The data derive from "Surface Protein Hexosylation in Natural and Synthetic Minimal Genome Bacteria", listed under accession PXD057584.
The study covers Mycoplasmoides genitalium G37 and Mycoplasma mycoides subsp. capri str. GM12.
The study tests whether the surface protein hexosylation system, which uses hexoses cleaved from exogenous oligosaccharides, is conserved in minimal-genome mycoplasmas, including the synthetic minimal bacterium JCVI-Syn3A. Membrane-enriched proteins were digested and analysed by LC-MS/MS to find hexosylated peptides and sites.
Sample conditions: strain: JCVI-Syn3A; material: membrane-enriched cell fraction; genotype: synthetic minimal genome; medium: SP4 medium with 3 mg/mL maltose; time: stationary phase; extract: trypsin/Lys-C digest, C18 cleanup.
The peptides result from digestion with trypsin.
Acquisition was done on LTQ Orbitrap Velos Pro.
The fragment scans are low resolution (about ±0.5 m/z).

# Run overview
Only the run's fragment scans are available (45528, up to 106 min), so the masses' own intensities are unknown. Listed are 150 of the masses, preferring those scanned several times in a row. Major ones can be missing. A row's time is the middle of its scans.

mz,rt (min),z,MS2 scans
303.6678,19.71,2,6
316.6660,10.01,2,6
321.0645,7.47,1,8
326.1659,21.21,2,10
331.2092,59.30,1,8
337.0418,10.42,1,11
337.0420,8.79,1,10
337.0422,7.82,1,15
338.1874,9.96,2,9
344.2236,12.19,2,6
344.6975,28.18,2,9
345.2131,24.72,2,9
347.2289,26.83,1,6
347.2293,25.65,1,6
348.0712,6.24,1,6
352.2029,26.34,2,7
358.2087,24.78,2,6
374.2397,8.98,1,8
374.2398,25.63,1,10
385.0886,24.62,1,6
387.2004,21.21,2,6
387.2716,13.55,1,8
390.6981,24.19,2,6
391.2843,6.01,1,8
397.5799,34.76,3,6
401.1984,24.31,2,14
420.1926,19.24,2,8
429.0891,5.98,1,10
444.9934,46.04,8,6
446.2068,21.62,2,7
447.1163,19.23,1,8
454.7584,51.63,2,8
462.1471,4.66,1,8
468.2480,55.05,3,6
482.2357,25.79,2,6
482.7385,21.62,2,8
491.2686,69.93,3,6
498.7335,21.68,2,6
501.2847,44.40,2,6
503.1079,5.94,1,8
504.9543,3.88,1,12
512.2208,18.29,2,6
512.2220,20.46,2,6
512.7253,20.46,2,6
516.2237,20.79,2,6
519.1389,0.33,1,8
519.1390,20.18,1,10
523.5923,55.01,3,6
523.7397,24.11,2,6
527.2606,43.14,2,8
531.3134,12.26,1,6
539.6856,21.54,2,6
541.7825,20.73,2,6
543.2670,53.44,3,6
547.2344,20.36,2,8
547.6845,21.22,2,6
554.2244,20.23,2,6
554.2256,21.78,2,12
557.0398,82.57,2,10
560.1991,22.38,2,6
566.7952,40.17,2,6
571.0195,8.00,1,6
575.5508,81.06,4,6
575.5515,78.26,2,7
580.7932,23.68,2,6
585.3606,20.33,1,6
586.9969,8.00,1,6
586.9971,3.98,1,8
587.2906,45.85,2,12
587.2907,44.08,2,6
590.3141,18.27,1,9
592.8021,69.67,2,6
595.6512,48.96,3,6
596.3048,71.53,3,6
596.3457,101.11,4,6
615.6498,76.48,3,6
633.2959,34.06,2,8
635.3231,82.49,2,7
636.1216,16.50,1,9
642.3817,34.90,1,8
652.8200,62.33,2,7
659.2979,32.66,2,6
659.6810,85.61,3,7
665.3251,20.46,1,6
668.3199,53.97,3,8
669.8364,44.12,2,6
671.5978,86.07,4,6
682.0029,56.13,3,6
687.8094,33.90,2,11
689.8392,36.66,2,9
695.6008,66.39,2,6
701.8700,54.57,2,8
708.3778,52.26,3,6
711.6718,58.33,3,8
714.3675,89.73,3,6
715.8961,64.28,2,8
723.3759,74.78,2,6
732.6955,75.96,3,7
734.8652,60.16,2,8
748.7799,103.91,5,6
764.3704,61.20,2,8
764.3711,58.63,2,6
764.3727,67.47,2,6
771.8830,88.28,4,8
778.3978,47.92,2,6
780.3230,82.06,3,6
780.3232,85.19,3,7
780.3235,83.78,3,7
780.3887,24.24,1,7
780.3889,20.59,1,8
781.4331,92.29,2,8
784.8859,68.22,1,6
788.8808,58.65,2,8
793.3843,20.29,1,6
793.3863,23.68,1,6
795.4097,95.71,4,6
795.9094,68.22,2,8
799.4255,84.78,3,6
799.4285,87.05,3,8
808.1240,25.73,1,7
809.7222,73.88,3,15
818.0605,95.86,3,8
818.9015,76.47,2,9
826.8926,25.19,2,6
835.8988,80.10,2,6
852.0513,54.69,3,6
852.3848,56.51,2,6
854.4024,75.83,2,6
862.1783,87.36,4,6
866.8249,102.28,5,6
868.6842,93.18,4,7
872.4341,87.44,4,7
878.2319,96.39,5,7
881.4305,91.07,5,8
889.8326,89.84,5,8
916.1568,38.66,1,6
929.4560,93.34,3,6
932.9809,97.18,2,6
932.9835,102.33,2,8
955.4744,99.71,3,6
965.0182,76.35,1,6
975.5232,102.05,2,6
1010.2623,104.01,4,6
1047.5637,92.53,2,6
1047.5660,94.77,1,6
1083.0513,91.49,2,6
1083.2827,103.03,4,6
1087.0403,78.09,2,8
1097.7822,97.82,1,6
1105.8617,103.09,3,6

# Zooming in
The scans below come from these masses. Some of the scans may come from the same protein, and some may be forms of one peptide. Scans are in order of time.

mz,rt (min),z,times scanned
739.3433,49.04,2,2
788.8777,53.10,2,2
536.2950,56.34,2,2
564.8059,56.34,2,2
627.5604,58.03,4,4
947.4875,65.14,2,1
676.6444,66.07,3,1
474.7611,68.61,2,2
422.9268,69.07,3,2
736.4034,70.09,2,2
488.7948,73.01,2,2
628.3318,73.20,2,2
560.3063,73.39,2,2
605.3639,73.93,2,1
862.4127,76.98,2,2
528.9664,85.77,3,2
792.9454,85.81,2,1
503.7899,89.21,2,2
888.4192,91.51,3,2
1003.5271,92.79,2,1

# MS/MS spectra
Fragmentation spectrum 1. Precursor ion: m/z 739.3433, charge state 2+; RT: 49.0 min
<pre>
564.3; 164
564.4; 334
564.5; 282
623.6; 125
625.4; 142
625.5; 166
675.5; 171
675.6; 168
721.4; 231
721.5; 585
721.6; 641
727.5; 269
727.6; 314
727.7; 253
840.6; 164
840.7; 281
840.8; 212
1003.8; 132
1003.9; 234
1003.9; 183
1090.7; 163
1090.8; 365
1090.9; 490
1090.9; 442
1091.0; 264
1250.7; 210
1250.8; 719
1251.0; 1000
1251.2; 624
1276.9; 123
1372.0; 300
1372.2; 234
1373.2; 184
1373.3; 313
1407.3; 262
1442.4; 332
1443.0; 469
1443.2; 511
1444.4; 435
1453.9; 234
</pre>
Annotation:
564.4,y5
727.6,y6
840.7,y7
1003.9,y8
1090.9,y9
1276.9,y11
Possible sequences:
- NSSVSYLYSSNEK (confidence 0.80)
Protein: Membrane protein (TS59_0639, A0AAE2EHA5, Mycoplasma mycoides), if the peptide is right

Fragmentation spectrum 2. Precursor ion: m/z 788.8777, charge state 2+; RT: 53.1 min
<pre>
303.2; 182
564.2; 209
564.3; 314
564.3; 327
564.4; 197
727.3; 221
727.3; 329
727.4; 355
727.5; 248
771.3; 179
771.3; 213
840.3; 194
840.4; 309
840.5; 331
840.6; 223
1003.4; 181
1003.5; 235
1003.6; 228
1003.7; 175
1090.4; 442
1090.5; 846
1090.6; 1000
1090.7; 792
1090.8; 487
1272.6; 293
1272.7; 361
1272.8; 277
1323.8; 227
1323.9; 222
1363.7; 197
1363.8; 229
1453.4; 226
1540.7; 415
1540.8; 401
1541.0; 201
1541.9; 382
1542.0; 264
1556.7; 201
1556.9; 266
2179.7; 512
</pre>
Annotation:
564.3,y5
727.4,y6
840.5,y7
1003.5,y8
1090.6,y9
1363.8,y12
Possible sequences:
- VNSSVSYLYSSNEK (confidence 0.90)
Protein: Membrane protein (TS59_0639, A0AAE2EHA5, Mycoplasma mycoides)

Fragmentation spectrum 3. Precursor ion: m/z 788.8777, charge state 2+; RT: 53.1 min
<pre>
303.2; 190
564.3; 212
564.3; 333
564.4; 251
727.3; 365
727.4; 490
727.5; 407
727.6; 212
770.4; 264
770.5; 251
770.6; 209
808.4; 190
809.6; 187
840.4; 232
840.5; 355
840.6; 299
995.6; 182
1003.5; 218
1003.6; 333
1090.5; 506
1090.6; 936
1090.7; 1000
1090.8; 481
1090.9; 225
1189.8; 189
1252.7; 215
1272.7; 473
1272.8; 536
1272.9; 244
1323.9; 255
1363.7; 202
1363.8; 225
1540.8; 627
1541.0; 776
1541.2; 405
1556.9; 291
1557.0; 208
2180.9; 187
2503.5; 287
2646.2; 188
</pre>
Same precursor as scan 2 and at about the same time. The peaks in common include that scan's y5, y6, y7, y8, y9 and y12.
Annotation:
564.3,y5
727.4,y6
840.5,y7
1003.6,y8
1090.7,y9
1189.8,y10
1363.8,y12
995.6,b9-18
Possible sequences:
- VNSSVSYLYSSNEK (confidence 0.90)
Protein: Membrane protein (TS59_0639, A0AAE2EHA5, Mycoplasma mycoides)

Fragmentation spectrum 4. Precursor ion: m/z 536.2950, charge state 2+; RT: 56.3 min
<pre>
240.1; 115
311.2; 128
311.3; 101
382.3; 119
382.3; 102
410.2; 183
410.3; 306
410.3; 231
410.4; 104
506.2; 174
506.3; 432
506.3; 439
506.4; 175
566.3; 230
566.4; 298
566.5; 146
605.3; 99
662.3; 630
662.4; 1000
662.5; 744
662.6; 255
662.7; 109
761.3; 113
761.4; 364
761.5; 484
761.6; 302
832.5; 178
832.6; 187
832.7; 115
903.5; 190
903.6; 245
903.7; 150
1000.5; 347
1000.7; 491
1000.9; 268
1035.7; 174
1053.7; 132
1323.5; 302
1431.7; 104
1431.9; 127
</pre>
Annotation:
506.3,y4
605.3,y5
662.4,y6
761.5,y7
832.6,y8
903.6,y9
1000.7,y10
240.1,b3
311.2,b4
410.3,b5
566.4,b7
382.3,a5
Possible sequences:
- APAAVGVPFDK (confidence 0.99)
Protein: Branched-chain amino acid transport system / permease component family protein (TS59_0008, A0AAE2JTK2, Mycoplasma mycoides)

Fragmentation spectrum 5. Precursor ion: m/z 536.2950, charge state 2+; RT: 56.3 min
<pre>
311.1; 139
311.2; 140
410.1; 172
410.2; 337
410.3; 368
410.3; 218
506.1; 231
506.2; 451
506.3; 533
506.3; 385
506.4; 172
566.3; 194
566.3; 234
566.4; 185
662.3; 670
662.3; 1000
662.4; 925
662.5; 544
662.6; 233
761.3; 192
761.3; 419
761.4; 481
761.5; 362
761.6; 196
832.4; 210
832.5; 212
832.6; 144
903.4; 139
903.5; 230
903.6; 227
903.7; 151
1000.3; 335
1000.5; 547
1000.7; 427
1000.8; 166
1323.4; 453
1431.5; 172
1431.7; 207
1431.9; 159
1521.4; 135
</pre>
Same precursor as scan 4 and at about the same time. Shared peaks include that scan's b5, b7, y4, y6, y7, y8, y9 and y10.
Annotation:
506.3,y4
662.3,y6
761.4,y7
832.5,y8
903.5,y9
1000.5,y10
311.2,b4
410.3,b5
566.3,b7
Possible sequences:
- APAAVGVPFDK (confidence 0.99)
Protein: Branched-chain amino acid transport system / permease component family protein (TS59_0008, A0AAE2JTK2, Mycoplasma mycoides)

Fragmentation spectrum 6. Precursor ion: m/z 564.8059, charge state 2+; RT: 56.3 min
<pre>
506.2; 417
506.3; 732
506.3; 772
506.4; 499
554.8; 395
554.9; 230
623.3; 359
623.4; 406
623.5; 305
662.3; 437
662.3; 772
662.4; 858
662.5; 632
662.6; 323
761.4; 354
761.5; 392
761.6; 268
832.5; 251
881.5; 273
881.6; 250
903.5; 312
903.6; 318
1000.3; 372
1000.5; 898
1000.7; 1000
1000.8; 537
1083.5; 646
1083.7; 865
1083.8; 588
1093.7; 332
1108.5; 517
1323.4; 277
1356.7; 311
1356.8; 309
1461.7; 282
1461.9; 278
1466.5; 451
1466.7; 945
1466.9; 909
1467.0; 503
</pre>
Annotation:
506.3,y4
662.4,y6
761.5,y7
832.5,y8
903.6,y9
1000.7,y10
623.4,b7
Possible sequences:
- (cam)-APAAVGVPFDK (confidence 0.35)
Protein: Branched-chain amino acid transport system / permease component family protein (TS59_0008, A0AAE2JTK2, Mycoplasma mycoides), if the peptide is right

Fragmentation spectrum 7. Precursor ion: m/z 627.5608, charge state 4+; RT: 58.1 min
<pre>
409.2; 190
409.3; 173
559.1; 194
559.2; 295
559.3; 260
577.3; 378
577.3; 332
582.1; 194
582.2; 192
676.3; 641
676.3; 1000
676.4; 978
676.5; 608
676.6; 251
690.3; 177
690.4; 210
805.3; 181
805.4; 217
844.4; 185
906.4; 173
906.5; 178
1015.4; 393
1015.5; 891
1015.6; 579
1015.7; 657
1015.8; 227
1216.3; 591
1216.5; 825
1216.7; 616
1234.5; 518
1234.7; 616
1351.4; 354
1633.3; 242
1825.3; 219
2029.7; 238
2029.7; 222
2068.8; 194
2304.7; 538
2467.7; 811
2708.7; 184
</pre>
Annotation:
1216.5,y9
690.4,y10(2+)
2029.7,b16
1015.5,b16(2+)
906.5,y13-18(2+)
2068.8,y16-18
Possible sequences:
- LFC(cam)IGSMYRYERPQNNRFR (confidence 0.35)
Protein: Histidine--tRNA ligase (hisS, P47281, Mycoplasma genitalium), if the peptide is right

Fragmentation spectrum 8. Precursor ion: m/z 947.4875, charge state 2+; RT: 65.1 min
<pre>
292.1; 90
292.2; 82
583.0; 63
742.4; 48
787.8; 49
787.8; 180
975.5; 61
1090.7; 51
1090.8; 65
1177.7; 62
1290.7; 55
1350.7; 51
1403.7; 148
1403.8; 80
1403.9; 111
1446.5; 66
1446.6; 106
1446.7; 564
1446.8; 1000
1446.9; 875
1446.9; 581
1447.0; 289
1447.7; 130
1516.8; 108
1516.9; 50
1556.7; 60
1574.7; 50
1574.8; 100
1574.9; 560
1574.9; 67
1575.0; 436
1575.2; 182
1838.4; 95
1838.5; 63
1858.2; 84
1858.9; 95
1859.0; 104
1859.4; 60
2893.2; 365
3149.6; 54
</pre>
Annotation:
975.5,y8
1090.8,y9
1446.8,y13
1574.9,y14
787.8,y14(2+)
1177.7,b10
1290.7,b11
1403.7,b12
1516.8,b13
1556.7,y14-18
292.1,a2
Possible sequences:
- (cam)-YVKPSATDEEIILAC(cam)K (confidence 0.70)
Protein: ABC transporter family protein (TS59_0481, A0AAE2EHQ6, Mycoplasma mycoides), if the peptide is right

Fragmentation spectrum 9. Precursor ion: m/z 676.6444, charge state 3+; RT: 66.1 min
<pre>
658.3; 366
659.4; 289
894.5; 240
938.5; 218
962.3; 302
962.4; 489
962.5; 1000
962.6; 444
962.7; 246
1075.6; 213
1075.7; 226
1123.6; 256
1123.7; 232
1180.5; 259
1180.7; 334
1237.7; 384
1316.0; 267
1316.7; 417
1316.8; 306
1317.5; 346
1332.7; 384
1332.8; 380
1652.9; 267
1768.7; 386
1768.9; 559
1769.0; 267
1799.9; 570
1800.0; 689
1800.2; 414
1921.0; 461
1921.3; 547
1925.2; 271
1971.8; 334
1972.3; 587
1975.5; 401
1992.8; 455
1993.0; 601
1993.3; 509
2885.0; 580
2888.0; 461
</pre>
Annotation:
962.5,y8
1652.9,y13
1800.0,y14
938.5,b7
1768.9,b14
Possible sequences:
- NNFDHFYKPMTDEELK (confidence 0.55)
Protein: ABC transporter family protein (TS59_0481, A0AAE2EHQ6, Mycoplasma mycoides), if the peptide is right

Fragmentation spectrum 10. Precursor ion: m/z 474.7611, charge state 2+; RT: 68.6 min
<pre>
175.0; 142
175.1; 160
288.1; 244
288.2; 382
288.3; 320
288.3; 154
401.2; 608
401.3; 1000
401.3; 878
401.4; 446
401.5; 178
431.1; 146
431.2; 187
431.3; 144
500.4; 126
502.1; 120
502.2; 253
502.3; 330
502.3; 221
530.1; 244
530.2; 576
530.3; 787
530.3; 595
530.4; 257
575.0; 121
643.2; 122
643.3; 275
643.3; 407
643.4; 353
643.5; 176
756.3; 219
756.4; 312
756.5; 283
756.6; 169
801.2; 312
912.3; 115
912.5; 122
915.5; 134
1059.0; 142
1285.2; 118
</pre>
Annotation:
175.1,y1
288.2,y2
401.3,y3
500.4,y4
431.2,b4-18
530.3,b5-18
643.3,b6-18
756.4,b7-18
Possible sequences:
- EGFDVIIR (confidence 0.99)
Protein: Dihydroxyacetone kinase, DhaK subunit (dhaK, A0AAE2EHL3, Mycoplasma mycoides)

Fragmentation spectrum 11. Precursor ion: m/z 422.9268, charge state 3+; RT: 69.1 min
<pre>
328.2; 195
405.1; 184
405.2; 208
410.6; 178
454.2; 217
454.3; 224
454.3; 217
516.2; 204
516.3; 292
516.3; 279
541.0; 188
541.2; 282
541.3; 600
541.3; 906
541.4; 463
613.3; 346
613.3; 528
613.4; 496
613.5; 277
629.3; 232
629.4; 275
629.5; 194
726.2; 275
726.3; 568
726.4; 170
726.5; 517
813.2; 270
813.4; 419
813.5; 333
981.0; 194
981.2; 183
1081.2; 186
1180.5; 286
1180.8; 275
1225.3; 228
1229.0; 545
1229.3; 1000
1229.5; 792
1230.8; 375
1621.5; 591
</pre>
Annotation:
454.3,y4
541.3,y5
328.2,y6(2+)
613.3,b5
726.3,b6
813.4,b7
Possible sequences:
- KEIELISPLPK (confidence 0.90)
Protein: Pseudouridine synthase (TS59_0640, A0AAE2EHZ7, Mycoplasma mycoides)

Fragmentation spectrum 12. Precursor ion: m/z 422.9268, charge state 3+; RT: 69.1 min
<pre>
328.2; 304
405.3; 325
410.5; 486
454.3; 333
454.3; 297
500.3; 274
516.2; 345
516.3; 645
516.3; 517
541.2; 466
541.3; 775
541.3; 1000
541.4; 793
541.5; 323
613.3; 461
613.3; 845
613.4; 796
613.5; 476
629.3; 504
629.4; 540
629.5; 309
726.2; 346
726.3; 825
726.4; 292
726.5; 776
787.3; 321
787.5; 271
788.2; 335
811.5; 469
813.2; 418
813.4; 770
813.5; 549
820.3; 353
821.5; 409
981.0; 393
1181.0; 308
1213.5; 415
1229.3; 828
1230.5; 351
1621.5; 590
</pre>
The same precursor as scan 11 and at about the same time. Recurring here: that scan's b5, b6, b7, y4, y5 and y6(2+).
Annotation:
454.3,y4
541.3,y5
328.2,y6(2+)
500.3,b4
613.3,b5
726.3,b6
813.4,b7
Possible sequences:
- KEIELISPLPK (confidence 0.90)
Protein: Pseudouridine synthase (TS59_0640, A0AAE2EHZ7, Mycoplasma mycoides)

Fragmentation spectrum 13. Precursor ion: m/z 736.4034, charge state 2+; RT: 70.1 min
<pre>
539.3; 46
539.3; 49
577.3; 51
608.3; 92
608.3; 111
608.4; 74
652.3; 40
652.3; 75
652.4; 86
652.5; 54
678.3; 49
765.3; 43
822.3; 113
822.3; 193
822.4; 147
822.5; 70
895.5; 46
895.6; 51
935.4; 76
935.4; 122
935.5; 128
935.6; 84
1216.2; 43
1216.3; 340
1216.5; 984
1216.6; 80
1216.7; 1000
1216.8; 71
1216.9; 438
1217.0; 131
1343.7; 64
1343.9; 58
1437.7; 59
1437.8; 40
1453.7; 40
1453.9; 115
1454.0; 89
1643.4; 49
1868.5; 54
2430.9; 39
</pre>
Annotation:
577.3,y5
1343.7,y12
895.6,b8
Possible sequences:
- KPVDQIVDTLTDK (confidence 0.35)
Protein: Dihydroxyacetone kinase, DhaK subunit (dhaK, A0AAE2EHL3, Mycoplasma mycoides), if the peptide is right

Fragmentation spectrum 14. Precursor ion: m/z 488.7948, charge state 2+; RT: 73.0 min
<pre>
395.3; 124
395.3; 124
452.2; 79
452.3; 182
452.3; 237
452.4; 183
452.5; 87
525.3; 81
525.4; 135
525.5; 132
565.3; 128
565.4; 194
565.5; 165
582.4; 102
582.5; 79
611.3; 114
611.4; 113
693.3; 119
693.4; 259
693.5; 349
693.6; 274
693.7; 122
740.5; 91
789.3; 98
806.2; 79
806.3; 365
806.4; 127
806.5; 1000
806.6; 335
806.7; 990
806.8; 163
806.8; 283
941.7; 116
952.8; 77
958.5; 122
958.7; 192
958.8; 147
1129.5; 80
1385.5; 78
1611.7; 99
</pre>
Annotation:
395.3,y3
452.3,y4
565.4,y5
693.5,y6
806.5,y7
525.4,b5
582.4,b6
Possible sequences:
- GIIQIGTFK (confidence 0.99)
Protein: ABC transporter family protein (TS59_0481, A0AAE2EHQ6, Mycoplasma mycoides)

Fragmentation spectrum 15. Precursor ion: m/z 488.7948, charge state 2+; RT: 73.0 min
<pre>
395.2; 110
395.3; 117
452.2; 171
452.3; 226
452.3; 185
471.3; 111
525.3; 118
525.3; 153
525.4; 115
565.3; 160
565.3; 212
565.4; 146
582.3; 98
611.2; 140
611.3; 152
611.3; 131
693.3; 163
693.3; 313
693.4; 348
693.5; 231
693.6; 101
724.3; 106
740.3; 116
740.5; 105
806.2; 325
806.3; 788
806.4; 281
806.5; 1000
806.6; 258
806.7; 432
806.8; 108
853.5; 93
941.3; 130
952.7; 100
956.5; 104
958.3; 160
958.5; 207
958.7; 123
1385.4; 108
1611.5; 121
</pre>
The same precursor as scan 14 and at about the same time. Shared peaks include that scan's b5, b6, y3, y4, y5, y6 and y7.
Annotation:
395.3,y3
452.3,y4
565.3,y5
693.4,y6
806.5,y7
525.3,b5
582.3,b6
Possible sequences:
- GIIQIGTFK (confidence 0.99)
Protein: ABC transporter family protein (TS59_0481, A0AAE2EHQ6, Mycoplasma mycoides)

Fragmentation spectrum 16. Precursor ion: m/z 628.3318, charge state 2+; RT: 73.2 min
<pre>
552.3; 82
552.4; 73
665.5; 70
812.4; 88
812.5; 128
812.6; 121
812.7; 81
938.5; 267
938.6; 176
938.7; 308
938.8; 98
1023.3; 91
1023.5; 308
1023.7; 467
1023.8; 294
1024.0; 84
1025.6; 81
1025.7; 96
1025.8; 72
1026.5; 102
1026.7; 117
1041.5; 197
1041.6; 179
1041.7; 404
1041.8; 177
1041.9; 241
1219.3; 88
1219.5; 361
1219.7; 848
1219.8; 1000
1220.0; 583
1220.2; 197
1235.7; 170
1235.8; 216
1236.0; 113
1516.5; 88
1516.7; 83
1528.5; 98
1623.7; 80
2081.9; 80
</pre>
Annotation:
552.3,y4
665.5,y5
812.5,y6
1041.7,y8
Possible sequences:
- ITTQFIEFEK (confidence 0.90)
Protein: Membrane protein (TS59_0174, A0AAE2EI04, Mycoplasma mycoides)

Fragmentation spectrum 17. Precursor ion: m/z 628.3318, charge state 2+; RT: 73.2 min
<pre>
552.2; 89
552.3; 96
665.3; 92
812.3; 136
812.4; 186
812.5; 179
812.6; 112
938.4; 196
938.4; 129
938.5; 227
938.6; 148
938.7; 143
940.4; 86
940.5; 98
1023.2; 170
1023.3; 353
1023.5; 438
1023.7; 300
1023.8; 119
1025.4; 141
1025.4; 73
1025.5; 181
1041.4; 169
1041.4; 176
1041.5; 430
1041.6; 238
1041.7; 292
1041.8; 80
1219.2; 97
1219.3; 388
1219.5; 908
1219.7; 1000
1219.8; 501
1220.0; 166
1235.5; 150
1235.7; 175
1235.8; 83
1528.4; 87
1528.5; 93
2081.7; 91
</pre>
Same precursor as scan 16 and at about the same time. Recurring here: scan 16's y4, y5, y6 and y8.
Annotation:
552.3,y4
665.3,y5
812.4,y6
940.5,y7
1041.5,y8
Possible sequences:
- ITTQFIEFEK (confidence 0.90)
Protein: Membrane protein (TS59_0174, A0AAE2EI04, Mycoplasma mycoides)

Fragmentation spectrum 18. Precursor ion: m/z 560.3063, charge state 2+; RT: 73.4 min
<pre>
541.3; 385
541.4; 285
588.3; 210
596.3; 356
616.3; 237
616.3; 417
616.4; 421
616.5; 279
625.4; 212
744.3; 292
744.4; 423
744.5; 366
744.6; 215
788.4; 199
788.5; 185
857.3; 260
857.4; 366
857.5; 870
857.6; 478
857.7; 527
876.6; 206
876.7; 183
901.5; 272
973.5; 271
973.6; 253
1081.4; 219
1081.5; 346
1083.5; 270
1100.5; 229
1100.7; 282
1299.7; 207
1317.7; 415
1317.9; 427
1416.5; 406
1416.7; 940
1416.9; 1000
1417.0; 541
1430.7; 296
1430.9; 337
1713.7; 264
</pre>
Annotation:
616.4,y5
744.4,y6
857.5,y7
876.6,b7
973.5,b8
Possible sequences:
- FDIKKDEPK (confidence 0.80)
Protein: Major Facilitator Superfamily protein (TS59_0136, A0AAE2EHD1, Mycoplasma mycoides), if the peptide is right

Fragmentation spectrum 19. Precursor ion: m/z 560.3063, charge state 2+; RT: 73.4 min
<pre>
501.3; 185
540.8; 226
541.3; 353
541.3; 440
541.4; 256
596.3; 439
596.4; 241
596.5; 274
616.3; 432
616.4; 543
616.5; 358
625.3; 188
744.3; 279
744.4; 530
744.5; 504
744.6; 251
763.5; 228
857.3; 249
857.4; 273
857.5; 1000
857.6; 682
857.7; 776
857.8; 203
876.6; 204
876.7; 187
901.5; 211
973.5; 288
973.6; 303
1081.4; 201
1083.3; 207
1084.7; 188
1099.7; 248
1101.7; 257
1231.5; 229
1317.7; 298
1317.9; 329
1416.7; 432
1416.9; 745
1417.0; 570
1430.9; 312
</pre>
Annotation:
616.4,y5
744.4,y6
857.5,y7
876.6,b7
973.6,b8
Possible sequences:
- FDIKKDEPK (confidence 0.75)
Protein: Major Facilitator Superfamily protein (TS59_0136, A0AAE2EHD1, Mycoplasma mycoides), if the peptide is right

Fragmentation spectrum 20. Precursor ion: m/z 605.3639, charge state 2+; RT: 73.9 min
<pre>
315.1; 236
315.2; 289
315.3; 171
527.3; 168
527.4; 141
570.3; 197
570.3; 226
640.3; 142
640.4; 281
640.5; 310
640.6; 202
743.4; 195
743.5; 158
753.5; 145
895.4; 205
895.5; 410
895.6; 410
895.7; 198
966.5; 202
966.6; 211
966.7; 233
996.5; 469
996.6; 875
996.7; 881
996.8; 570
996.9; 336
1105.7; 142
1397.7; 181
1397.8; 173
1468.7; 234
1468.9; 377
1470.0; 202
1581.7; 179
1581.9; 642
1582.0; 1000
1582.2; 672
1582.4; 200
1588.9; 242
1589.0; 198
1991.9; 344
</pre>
Annotation:
315.2,y3
527.3,y5
640.5,y6
753.5,y7
996.7,y9
570.3,b5
895.5,b8
966.7,b9
Possible sequences:
- NVDQIIVLAPK (confidence 0.99)
Protein: ABC transporter family protein (TS59_0481, A0AAE2EHQ6, Mycoplasma mycoides)

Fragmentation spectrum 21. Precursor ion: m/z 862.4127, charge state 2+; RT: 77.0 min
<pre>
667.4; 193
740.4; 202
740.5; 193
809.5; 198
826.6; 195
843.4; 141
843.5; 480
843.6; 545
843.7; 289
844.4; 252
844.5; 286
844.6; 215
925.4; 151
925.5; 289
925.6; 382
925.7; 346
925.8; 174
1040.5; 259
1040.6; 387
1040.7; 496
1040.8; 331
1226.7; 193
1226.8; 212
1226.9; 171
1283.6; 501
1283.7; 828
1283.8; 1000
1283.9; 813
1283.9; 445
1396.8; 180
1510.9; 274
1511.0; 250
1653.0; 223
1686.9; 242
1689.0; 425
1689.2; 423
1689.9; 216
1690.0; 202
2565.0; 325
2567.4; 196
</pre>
Annotation:
740.4,y6
925.6,y8
1040.7,y9
1226.8,y10
1283.8,y11
1396.8,y12
1510.9,y13
667.4,b6-17
Possible sequences:
- VNNIGWDGQFNQFGK (confidence 0.90)
Protein: Membrane protein (TS59_0639, A0AAE2EHA5, Mycoplasma mycoides)

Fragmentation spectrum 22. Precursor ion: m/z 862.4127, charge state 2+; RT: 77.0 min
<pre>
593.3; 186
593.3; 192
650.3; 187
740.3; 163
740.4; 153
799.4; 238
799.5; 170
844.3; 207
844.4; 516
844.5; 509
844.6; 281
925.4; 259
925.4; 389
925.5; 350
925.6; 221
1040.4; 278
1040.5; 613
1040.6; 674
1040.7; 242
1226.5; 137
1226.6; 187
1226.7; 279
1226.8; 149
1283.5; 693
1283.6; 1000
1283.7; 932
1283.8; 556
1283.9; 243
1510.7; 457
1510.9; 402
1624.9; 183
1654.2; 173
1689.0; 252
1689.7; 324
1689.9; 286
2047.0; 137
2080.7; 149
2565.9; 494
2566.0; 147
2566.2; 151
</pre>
The same precursor as scan 21 and at about the same time. Shared peaks include that scan's y6, y8, y9, y10, y11 and y13.
Annotation:
593.3,y5
740.3,y6
925.4,y8
1040.6,y9
1226.7,y10
1283.6,y11
1510.7,y13
1624.9,y14
799.4,b7
Possible sequences:
- VNNIGWDGQFNQFGK (confidence 0.99)
Protein: Membrane protein (TS59_0639, A0AAE2EHA5, Mycoplasma mycoides)

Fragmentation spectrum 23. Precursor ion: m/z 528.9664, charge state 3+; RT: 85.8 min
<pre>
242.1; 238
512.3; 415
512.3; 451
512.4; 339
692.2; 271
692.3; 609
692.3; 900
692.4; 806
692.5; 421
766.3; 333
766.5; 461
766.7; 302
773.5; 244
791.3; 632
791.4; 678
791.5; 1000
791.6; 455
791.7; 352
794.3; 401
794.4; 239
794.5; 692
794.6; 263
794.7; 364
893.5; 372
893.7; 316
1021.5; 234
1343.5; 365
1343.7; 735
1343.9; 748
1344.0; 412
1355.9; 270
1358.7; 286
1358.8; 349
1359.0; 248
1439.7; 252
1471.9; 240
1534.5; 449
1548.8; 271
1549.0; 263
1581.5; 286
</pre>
Annotation:
692.3,y6
791.5,y7
1343.9,y12
1471.9,y13
242.1,b2
794.5,b7
893.5,b8
773.5,y7-18
Possible sequences:
- LKPVDQIVDTLTDK (confidence 0.90)
Protein: Dihydroxyacetone kinase, DhaK subunit (dhaK, A0AAE2EHL3, Mycoplasma mycoides)

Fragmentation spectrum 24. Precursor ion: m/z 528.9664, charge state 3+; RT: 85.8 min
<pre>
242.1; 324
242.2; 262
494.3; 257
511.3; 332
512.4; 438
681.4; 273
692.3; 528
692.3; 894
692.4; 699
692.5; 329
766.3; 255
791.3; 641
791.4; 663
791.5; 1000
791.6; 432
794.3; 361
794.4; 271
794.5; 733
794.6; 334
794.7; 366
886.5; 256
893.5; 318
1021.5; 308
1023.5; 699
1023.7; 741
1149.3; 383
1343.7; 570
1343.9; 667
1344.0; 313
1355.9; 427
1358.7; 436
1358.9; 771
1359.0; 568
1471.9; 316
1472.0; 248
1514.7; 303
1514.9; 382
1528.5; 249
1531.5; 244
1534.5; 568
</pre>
Same precursor as scan 23 and at about the same time. Shared peaks include that scan's b2, b7, b8, y6, y7, y12 and y13.
Annotation:
692.3,y6
791.5,y7
1343.9,y12
1471.9,y13
242.1,b2
681.4,b6
794.5,b7
893.5,b8
886.5,y8-18
Possible sequences:
- LKPVDQIVDTLTDK (confidence 0.90)
Protein: Dihydroxyacetone kinase, DhaK subunit (dhaK, A0AAE2EHL3, Mycoplasma mycoides)

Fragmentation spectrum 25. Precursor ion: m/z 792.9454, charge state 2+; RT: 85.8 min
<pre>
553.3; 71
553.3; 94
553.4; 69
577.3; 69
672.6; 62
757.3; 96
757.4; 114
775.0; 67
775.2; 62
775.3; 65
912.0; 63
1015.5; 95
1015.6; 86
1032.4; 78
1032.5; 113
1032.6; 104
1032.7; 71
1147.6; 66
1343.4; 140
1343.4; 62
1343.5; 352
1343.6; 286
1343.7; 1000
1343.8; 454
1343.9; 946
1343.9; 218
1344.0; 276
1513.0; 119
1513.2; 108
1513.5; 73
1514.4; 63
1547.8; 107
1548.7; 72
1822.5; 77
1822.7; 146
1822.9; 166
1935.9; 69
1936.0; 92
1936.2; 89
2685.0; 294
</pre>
Annotation:
577.3,y5
1032.5,y9
1147.6,y10
1343.7,y12
672.6,y12(2+)
553.3,b5
1015.5,y9-17
Possible sequences:
- LKPVDQIVDTLTDK (confidence 0.90)
Protein: Dihydroxyacetone kinase, DhaK subunit (dhaK, A0AAE2EHL3, Mycoplasma mycoides)

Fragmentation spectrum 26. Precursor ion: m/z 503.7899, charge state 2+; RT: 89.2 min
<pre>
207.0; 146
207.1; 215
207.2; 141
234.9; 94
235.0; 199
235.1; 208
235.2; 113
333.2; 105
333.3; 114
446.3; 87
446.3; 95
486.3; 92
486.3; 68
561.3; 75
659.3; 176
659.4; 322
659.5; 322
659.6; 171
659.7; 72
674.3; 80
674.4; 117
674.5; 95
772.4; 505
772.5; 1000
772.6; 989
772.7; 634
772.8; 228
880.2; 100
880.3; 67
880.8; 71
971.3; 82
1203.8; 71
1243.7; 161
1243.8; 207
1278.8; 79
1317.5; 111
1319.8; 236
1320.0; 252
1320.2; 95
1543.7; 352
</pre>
Annotation:
333.3,y2
446.3,y3
659.4,y5
772.5,y6
235.1,b2
561.3,b5
674.4,b6
207.1,a2
Possible sequences:
- SFINVIWK (confidence 0.90)
Protein: ABC transporter family protein (TS59_0481, A0AAE2EHQ6, Mycoplasma mycoides)

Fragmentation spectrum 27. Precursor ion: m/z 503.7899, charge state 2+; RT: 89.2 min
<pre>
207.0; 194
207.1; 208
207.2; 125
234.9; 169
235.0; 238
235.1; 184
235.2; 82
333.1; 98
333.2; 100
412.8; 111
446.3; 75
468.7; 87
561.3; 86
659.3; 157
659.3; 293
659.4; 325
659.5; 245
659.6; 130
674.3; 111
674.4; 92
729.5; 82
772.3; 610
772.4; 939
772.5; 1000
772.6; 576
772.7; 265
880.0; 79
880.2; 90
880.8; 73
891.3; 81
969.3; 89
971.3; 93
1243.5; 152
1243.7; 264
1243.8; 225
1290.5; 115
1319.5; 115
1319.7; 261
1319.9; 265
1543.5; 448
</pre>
The same precursor as scan 26 and at about the same time. The peaks in common include scan 26's b2, b5, b6, y2, y3, y5 and y6.
Annotation:
333.2,y2
446.3,y3
659.4,y5
772.5,y6
235.0,b2
561.3,b5
674.3,b6
207.1,a2
Possible sequences:
- SFINVIWK (confidence 0.95)
Protein: ABC transporter family protein (TS59_0481, A0AAE2EHQ6, Mycoplasma mycoides)

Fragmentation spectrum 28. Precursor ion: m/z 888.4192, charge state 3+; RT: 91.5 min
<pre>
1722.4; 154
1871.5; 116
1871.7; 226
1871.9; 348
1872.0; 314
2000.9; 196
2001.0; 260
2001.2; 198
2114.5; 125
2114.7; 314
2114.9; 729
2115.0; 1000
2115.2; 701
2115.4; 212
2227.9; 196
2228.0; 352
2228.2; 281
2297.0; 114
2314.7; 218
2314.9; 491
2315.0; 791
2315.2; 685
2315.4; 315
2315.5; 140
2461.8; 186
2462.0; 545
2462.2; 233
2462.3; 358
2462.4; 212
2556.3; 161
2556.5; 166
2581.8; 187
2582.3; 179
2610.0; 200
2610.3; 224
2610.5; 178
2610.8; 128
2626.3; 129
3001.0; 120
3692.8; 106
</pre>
Annotation:
1871.9,y17
2001.0,y18
2115.0,y19
2228.0,y20
2315.0,y21
2462.0,y22
2297.0,y21-18
Possible sequences:
- SNFSLNEDEMEIGIGIHGEPGVYR (confidence 0.90)
Protein: Dihydroxyacetone kinase, DhaK subunit (dhaK, A0AAE2EHL3, Mycoplasma mycoides)

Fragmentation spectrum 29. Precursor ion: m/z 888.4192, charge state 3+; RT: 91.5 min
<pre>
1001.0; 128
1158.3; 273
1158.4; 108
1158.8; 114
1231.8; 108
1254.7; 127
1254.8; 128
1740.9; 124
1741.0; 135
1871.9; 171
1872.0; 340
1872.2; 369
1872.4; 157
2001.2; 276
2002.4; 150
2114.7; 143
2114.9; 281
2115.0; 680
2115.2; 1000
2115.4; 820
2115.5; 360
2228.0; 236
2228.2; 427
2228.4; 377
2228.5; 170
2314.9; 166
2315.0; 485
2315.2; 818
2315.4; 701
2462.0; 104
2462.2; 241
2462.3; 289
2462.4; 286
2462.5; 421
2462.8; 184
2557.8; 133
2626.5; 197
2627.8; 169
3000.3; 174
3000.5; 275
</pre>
The same precursor as scan 28 and at about the same time. Shared peaks include that scan's y17, y18, y19, y20 and y21.
Annotation:
1254.8,y12
1872.2,y17
2001.2,y18
1001.0,y18(2+)
2115.2,y19
2228.2,y20
2315.2,y21
1158.3,y21(2+)
2462.5,y22
1231.8,y22(2+)
2002.4,y18 isotope
Possible sequences:
- SNFSLNEDEMEIGIGIHGEPGVYR (confidence 0.90)
Protein: Dihydroxyacetone kinase, DhaK subunit (dhaK, A0AAE2EHL3, Mycoplasma mycoides)

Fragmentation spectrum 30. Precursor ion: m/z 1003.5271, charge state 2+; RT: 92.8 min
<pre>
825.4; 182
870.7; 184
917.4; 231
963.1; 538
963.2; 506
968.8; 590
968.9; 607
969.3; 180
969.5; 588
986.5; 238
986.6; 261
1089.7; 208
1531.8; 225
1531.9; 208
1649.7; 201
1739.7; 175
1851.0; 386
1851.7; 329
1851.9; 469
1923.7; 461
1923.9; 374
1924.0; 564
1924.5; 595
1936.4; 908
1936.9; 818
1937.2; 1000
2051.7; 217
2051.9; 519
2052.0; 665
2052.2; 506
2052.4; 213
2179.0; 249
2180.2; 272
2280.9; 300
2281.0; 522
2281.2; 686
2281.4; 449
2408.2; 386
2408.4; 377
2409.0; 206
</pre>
Annotation:
1089.7,y10
917.4,b9
1531.8,b15
986.6,b10-18
Possible sequences:
- (pyro)-QSQVIASGYSSIDVINITK (confidence 0.60)
Protein: Branched-chain amino acid transport system / permease component family protein (TS59_0008, A0AAE2JTK2, Mycoplasma mycoides), if the peptide is right

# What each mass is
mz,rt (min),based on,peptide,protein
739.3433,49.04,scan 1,NSSVSYLYSSNEK (uncertain),"Membrane protein (A0AAE2EHA5), if the peptide is right"
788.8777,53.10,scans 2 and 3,VNSSVSYLYSSNEK,Membrane protein (A0AAE2EHA5)
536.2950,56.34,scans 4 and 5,APAAVGVPFDK,Branched-chain amino acid transport system / permease component family protein (A0AAE2JTK2)
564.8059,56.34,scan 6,(cam)-APAAVGVPFDK (only a guess),"Branched-chain amino acid transport system / permease component family protein (A0AAE2JTK2), if the peptide is right"
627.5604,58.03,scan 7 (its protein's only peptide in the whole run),LFC(cam)IGSMYRYERPQNNRFR (only a guess),"hisS, if the peptide is right (rests on one peptide)"
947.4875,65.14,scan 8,(cam)-YVKPSATDEEIILAC(cam)K (uncertain),"ABC transporter family protein (A0AAE2EHQ6), if the peptide is right"
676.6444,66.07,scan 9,NNFDHFYKPMTDEELK (uncertain),"ABC transporter family protein (A0AAE2EHQ6), if the peptide is right"
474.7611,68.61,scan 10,EGFDVIIR,dhaK
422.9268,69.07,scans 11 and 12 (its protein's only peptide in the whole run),KEIELISPLPK,Pseudouridine synthase (A0AAE2EHZ7) (rests on one peptide)
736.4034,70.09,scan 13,KPVDQIVDTLTDK (only a guess),"dhaK, if the peptide is right"
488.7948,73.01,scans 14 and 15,GIIQIGTFK,ABC transporter family protein (A0AAE2EHQ6)
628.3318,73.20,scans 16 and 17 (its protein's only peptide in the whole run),ITTQFIEFEK,Membrane protein (A0AAE2EI04) (rests on one peptide)
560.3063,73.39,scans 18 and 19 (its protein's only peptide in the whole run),FDIKKDEPK (uncertain),"Major Facilitator Superfamily protein (A0AAE2EHD1), if the peptide is right (rests on one peptide)"
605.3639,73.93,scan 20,NVDQIIVLAPK,ABC transporter family protein (A0AAE2EHQ6)
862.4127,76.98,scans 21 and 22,VNNIGWDGQFNQFGK,Membrane protein (A0AAE2EHA5)
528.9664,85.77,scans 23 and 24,LKPVDQIVDTLTDK,dhaK
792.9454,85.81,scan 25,LKPVDQIVDTLTDK,dhaK
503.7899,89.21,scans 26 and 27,SFINVIWK,ABC transporter family protein (A0AAE2EHQ6)
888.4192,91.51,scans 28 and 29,SNFSLNEDEMEIGIGIHGEPGVYR,dhaK
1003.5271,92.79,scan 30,(pyro)-QSQVIASGYSSIDVINITK (uncertain),"Branched-chain amino acid transport system / permease component family protein (A0AAE2JTK2), if the peptide is right"

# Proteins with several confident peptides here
- Scans 2, 3, 21 and 22: 2 peptides of Membrane protein (TS59_0639, A0AAE2EHA5, Mycoplasma mycoides). These scans cover residues 29-42 and 414-428 of its 433 residues. Scan 1 may belong here too.
- Scans 10, 23, 24, 25, 28 and 29: 3 peptides of Dihydroxyacetone kinase, DhaK subunit (dhaK, A0AAE2EHL3, Mycoplasma mycoides). These scans cover residues 31-38, 203-226 and 229-242 of its 332 residues. Scan 13 may belong here too.
- Scans 14, 15, 20, 26 and 27: 3 peptides of ABC transporter family protein (TS59_0481, A0AAE2EHQ6, Mycoplasma mycoides). These scans cover residues 32-39, 581-591 and 593-601 of its 623 residues. Scans 8 and 9 may belong here too.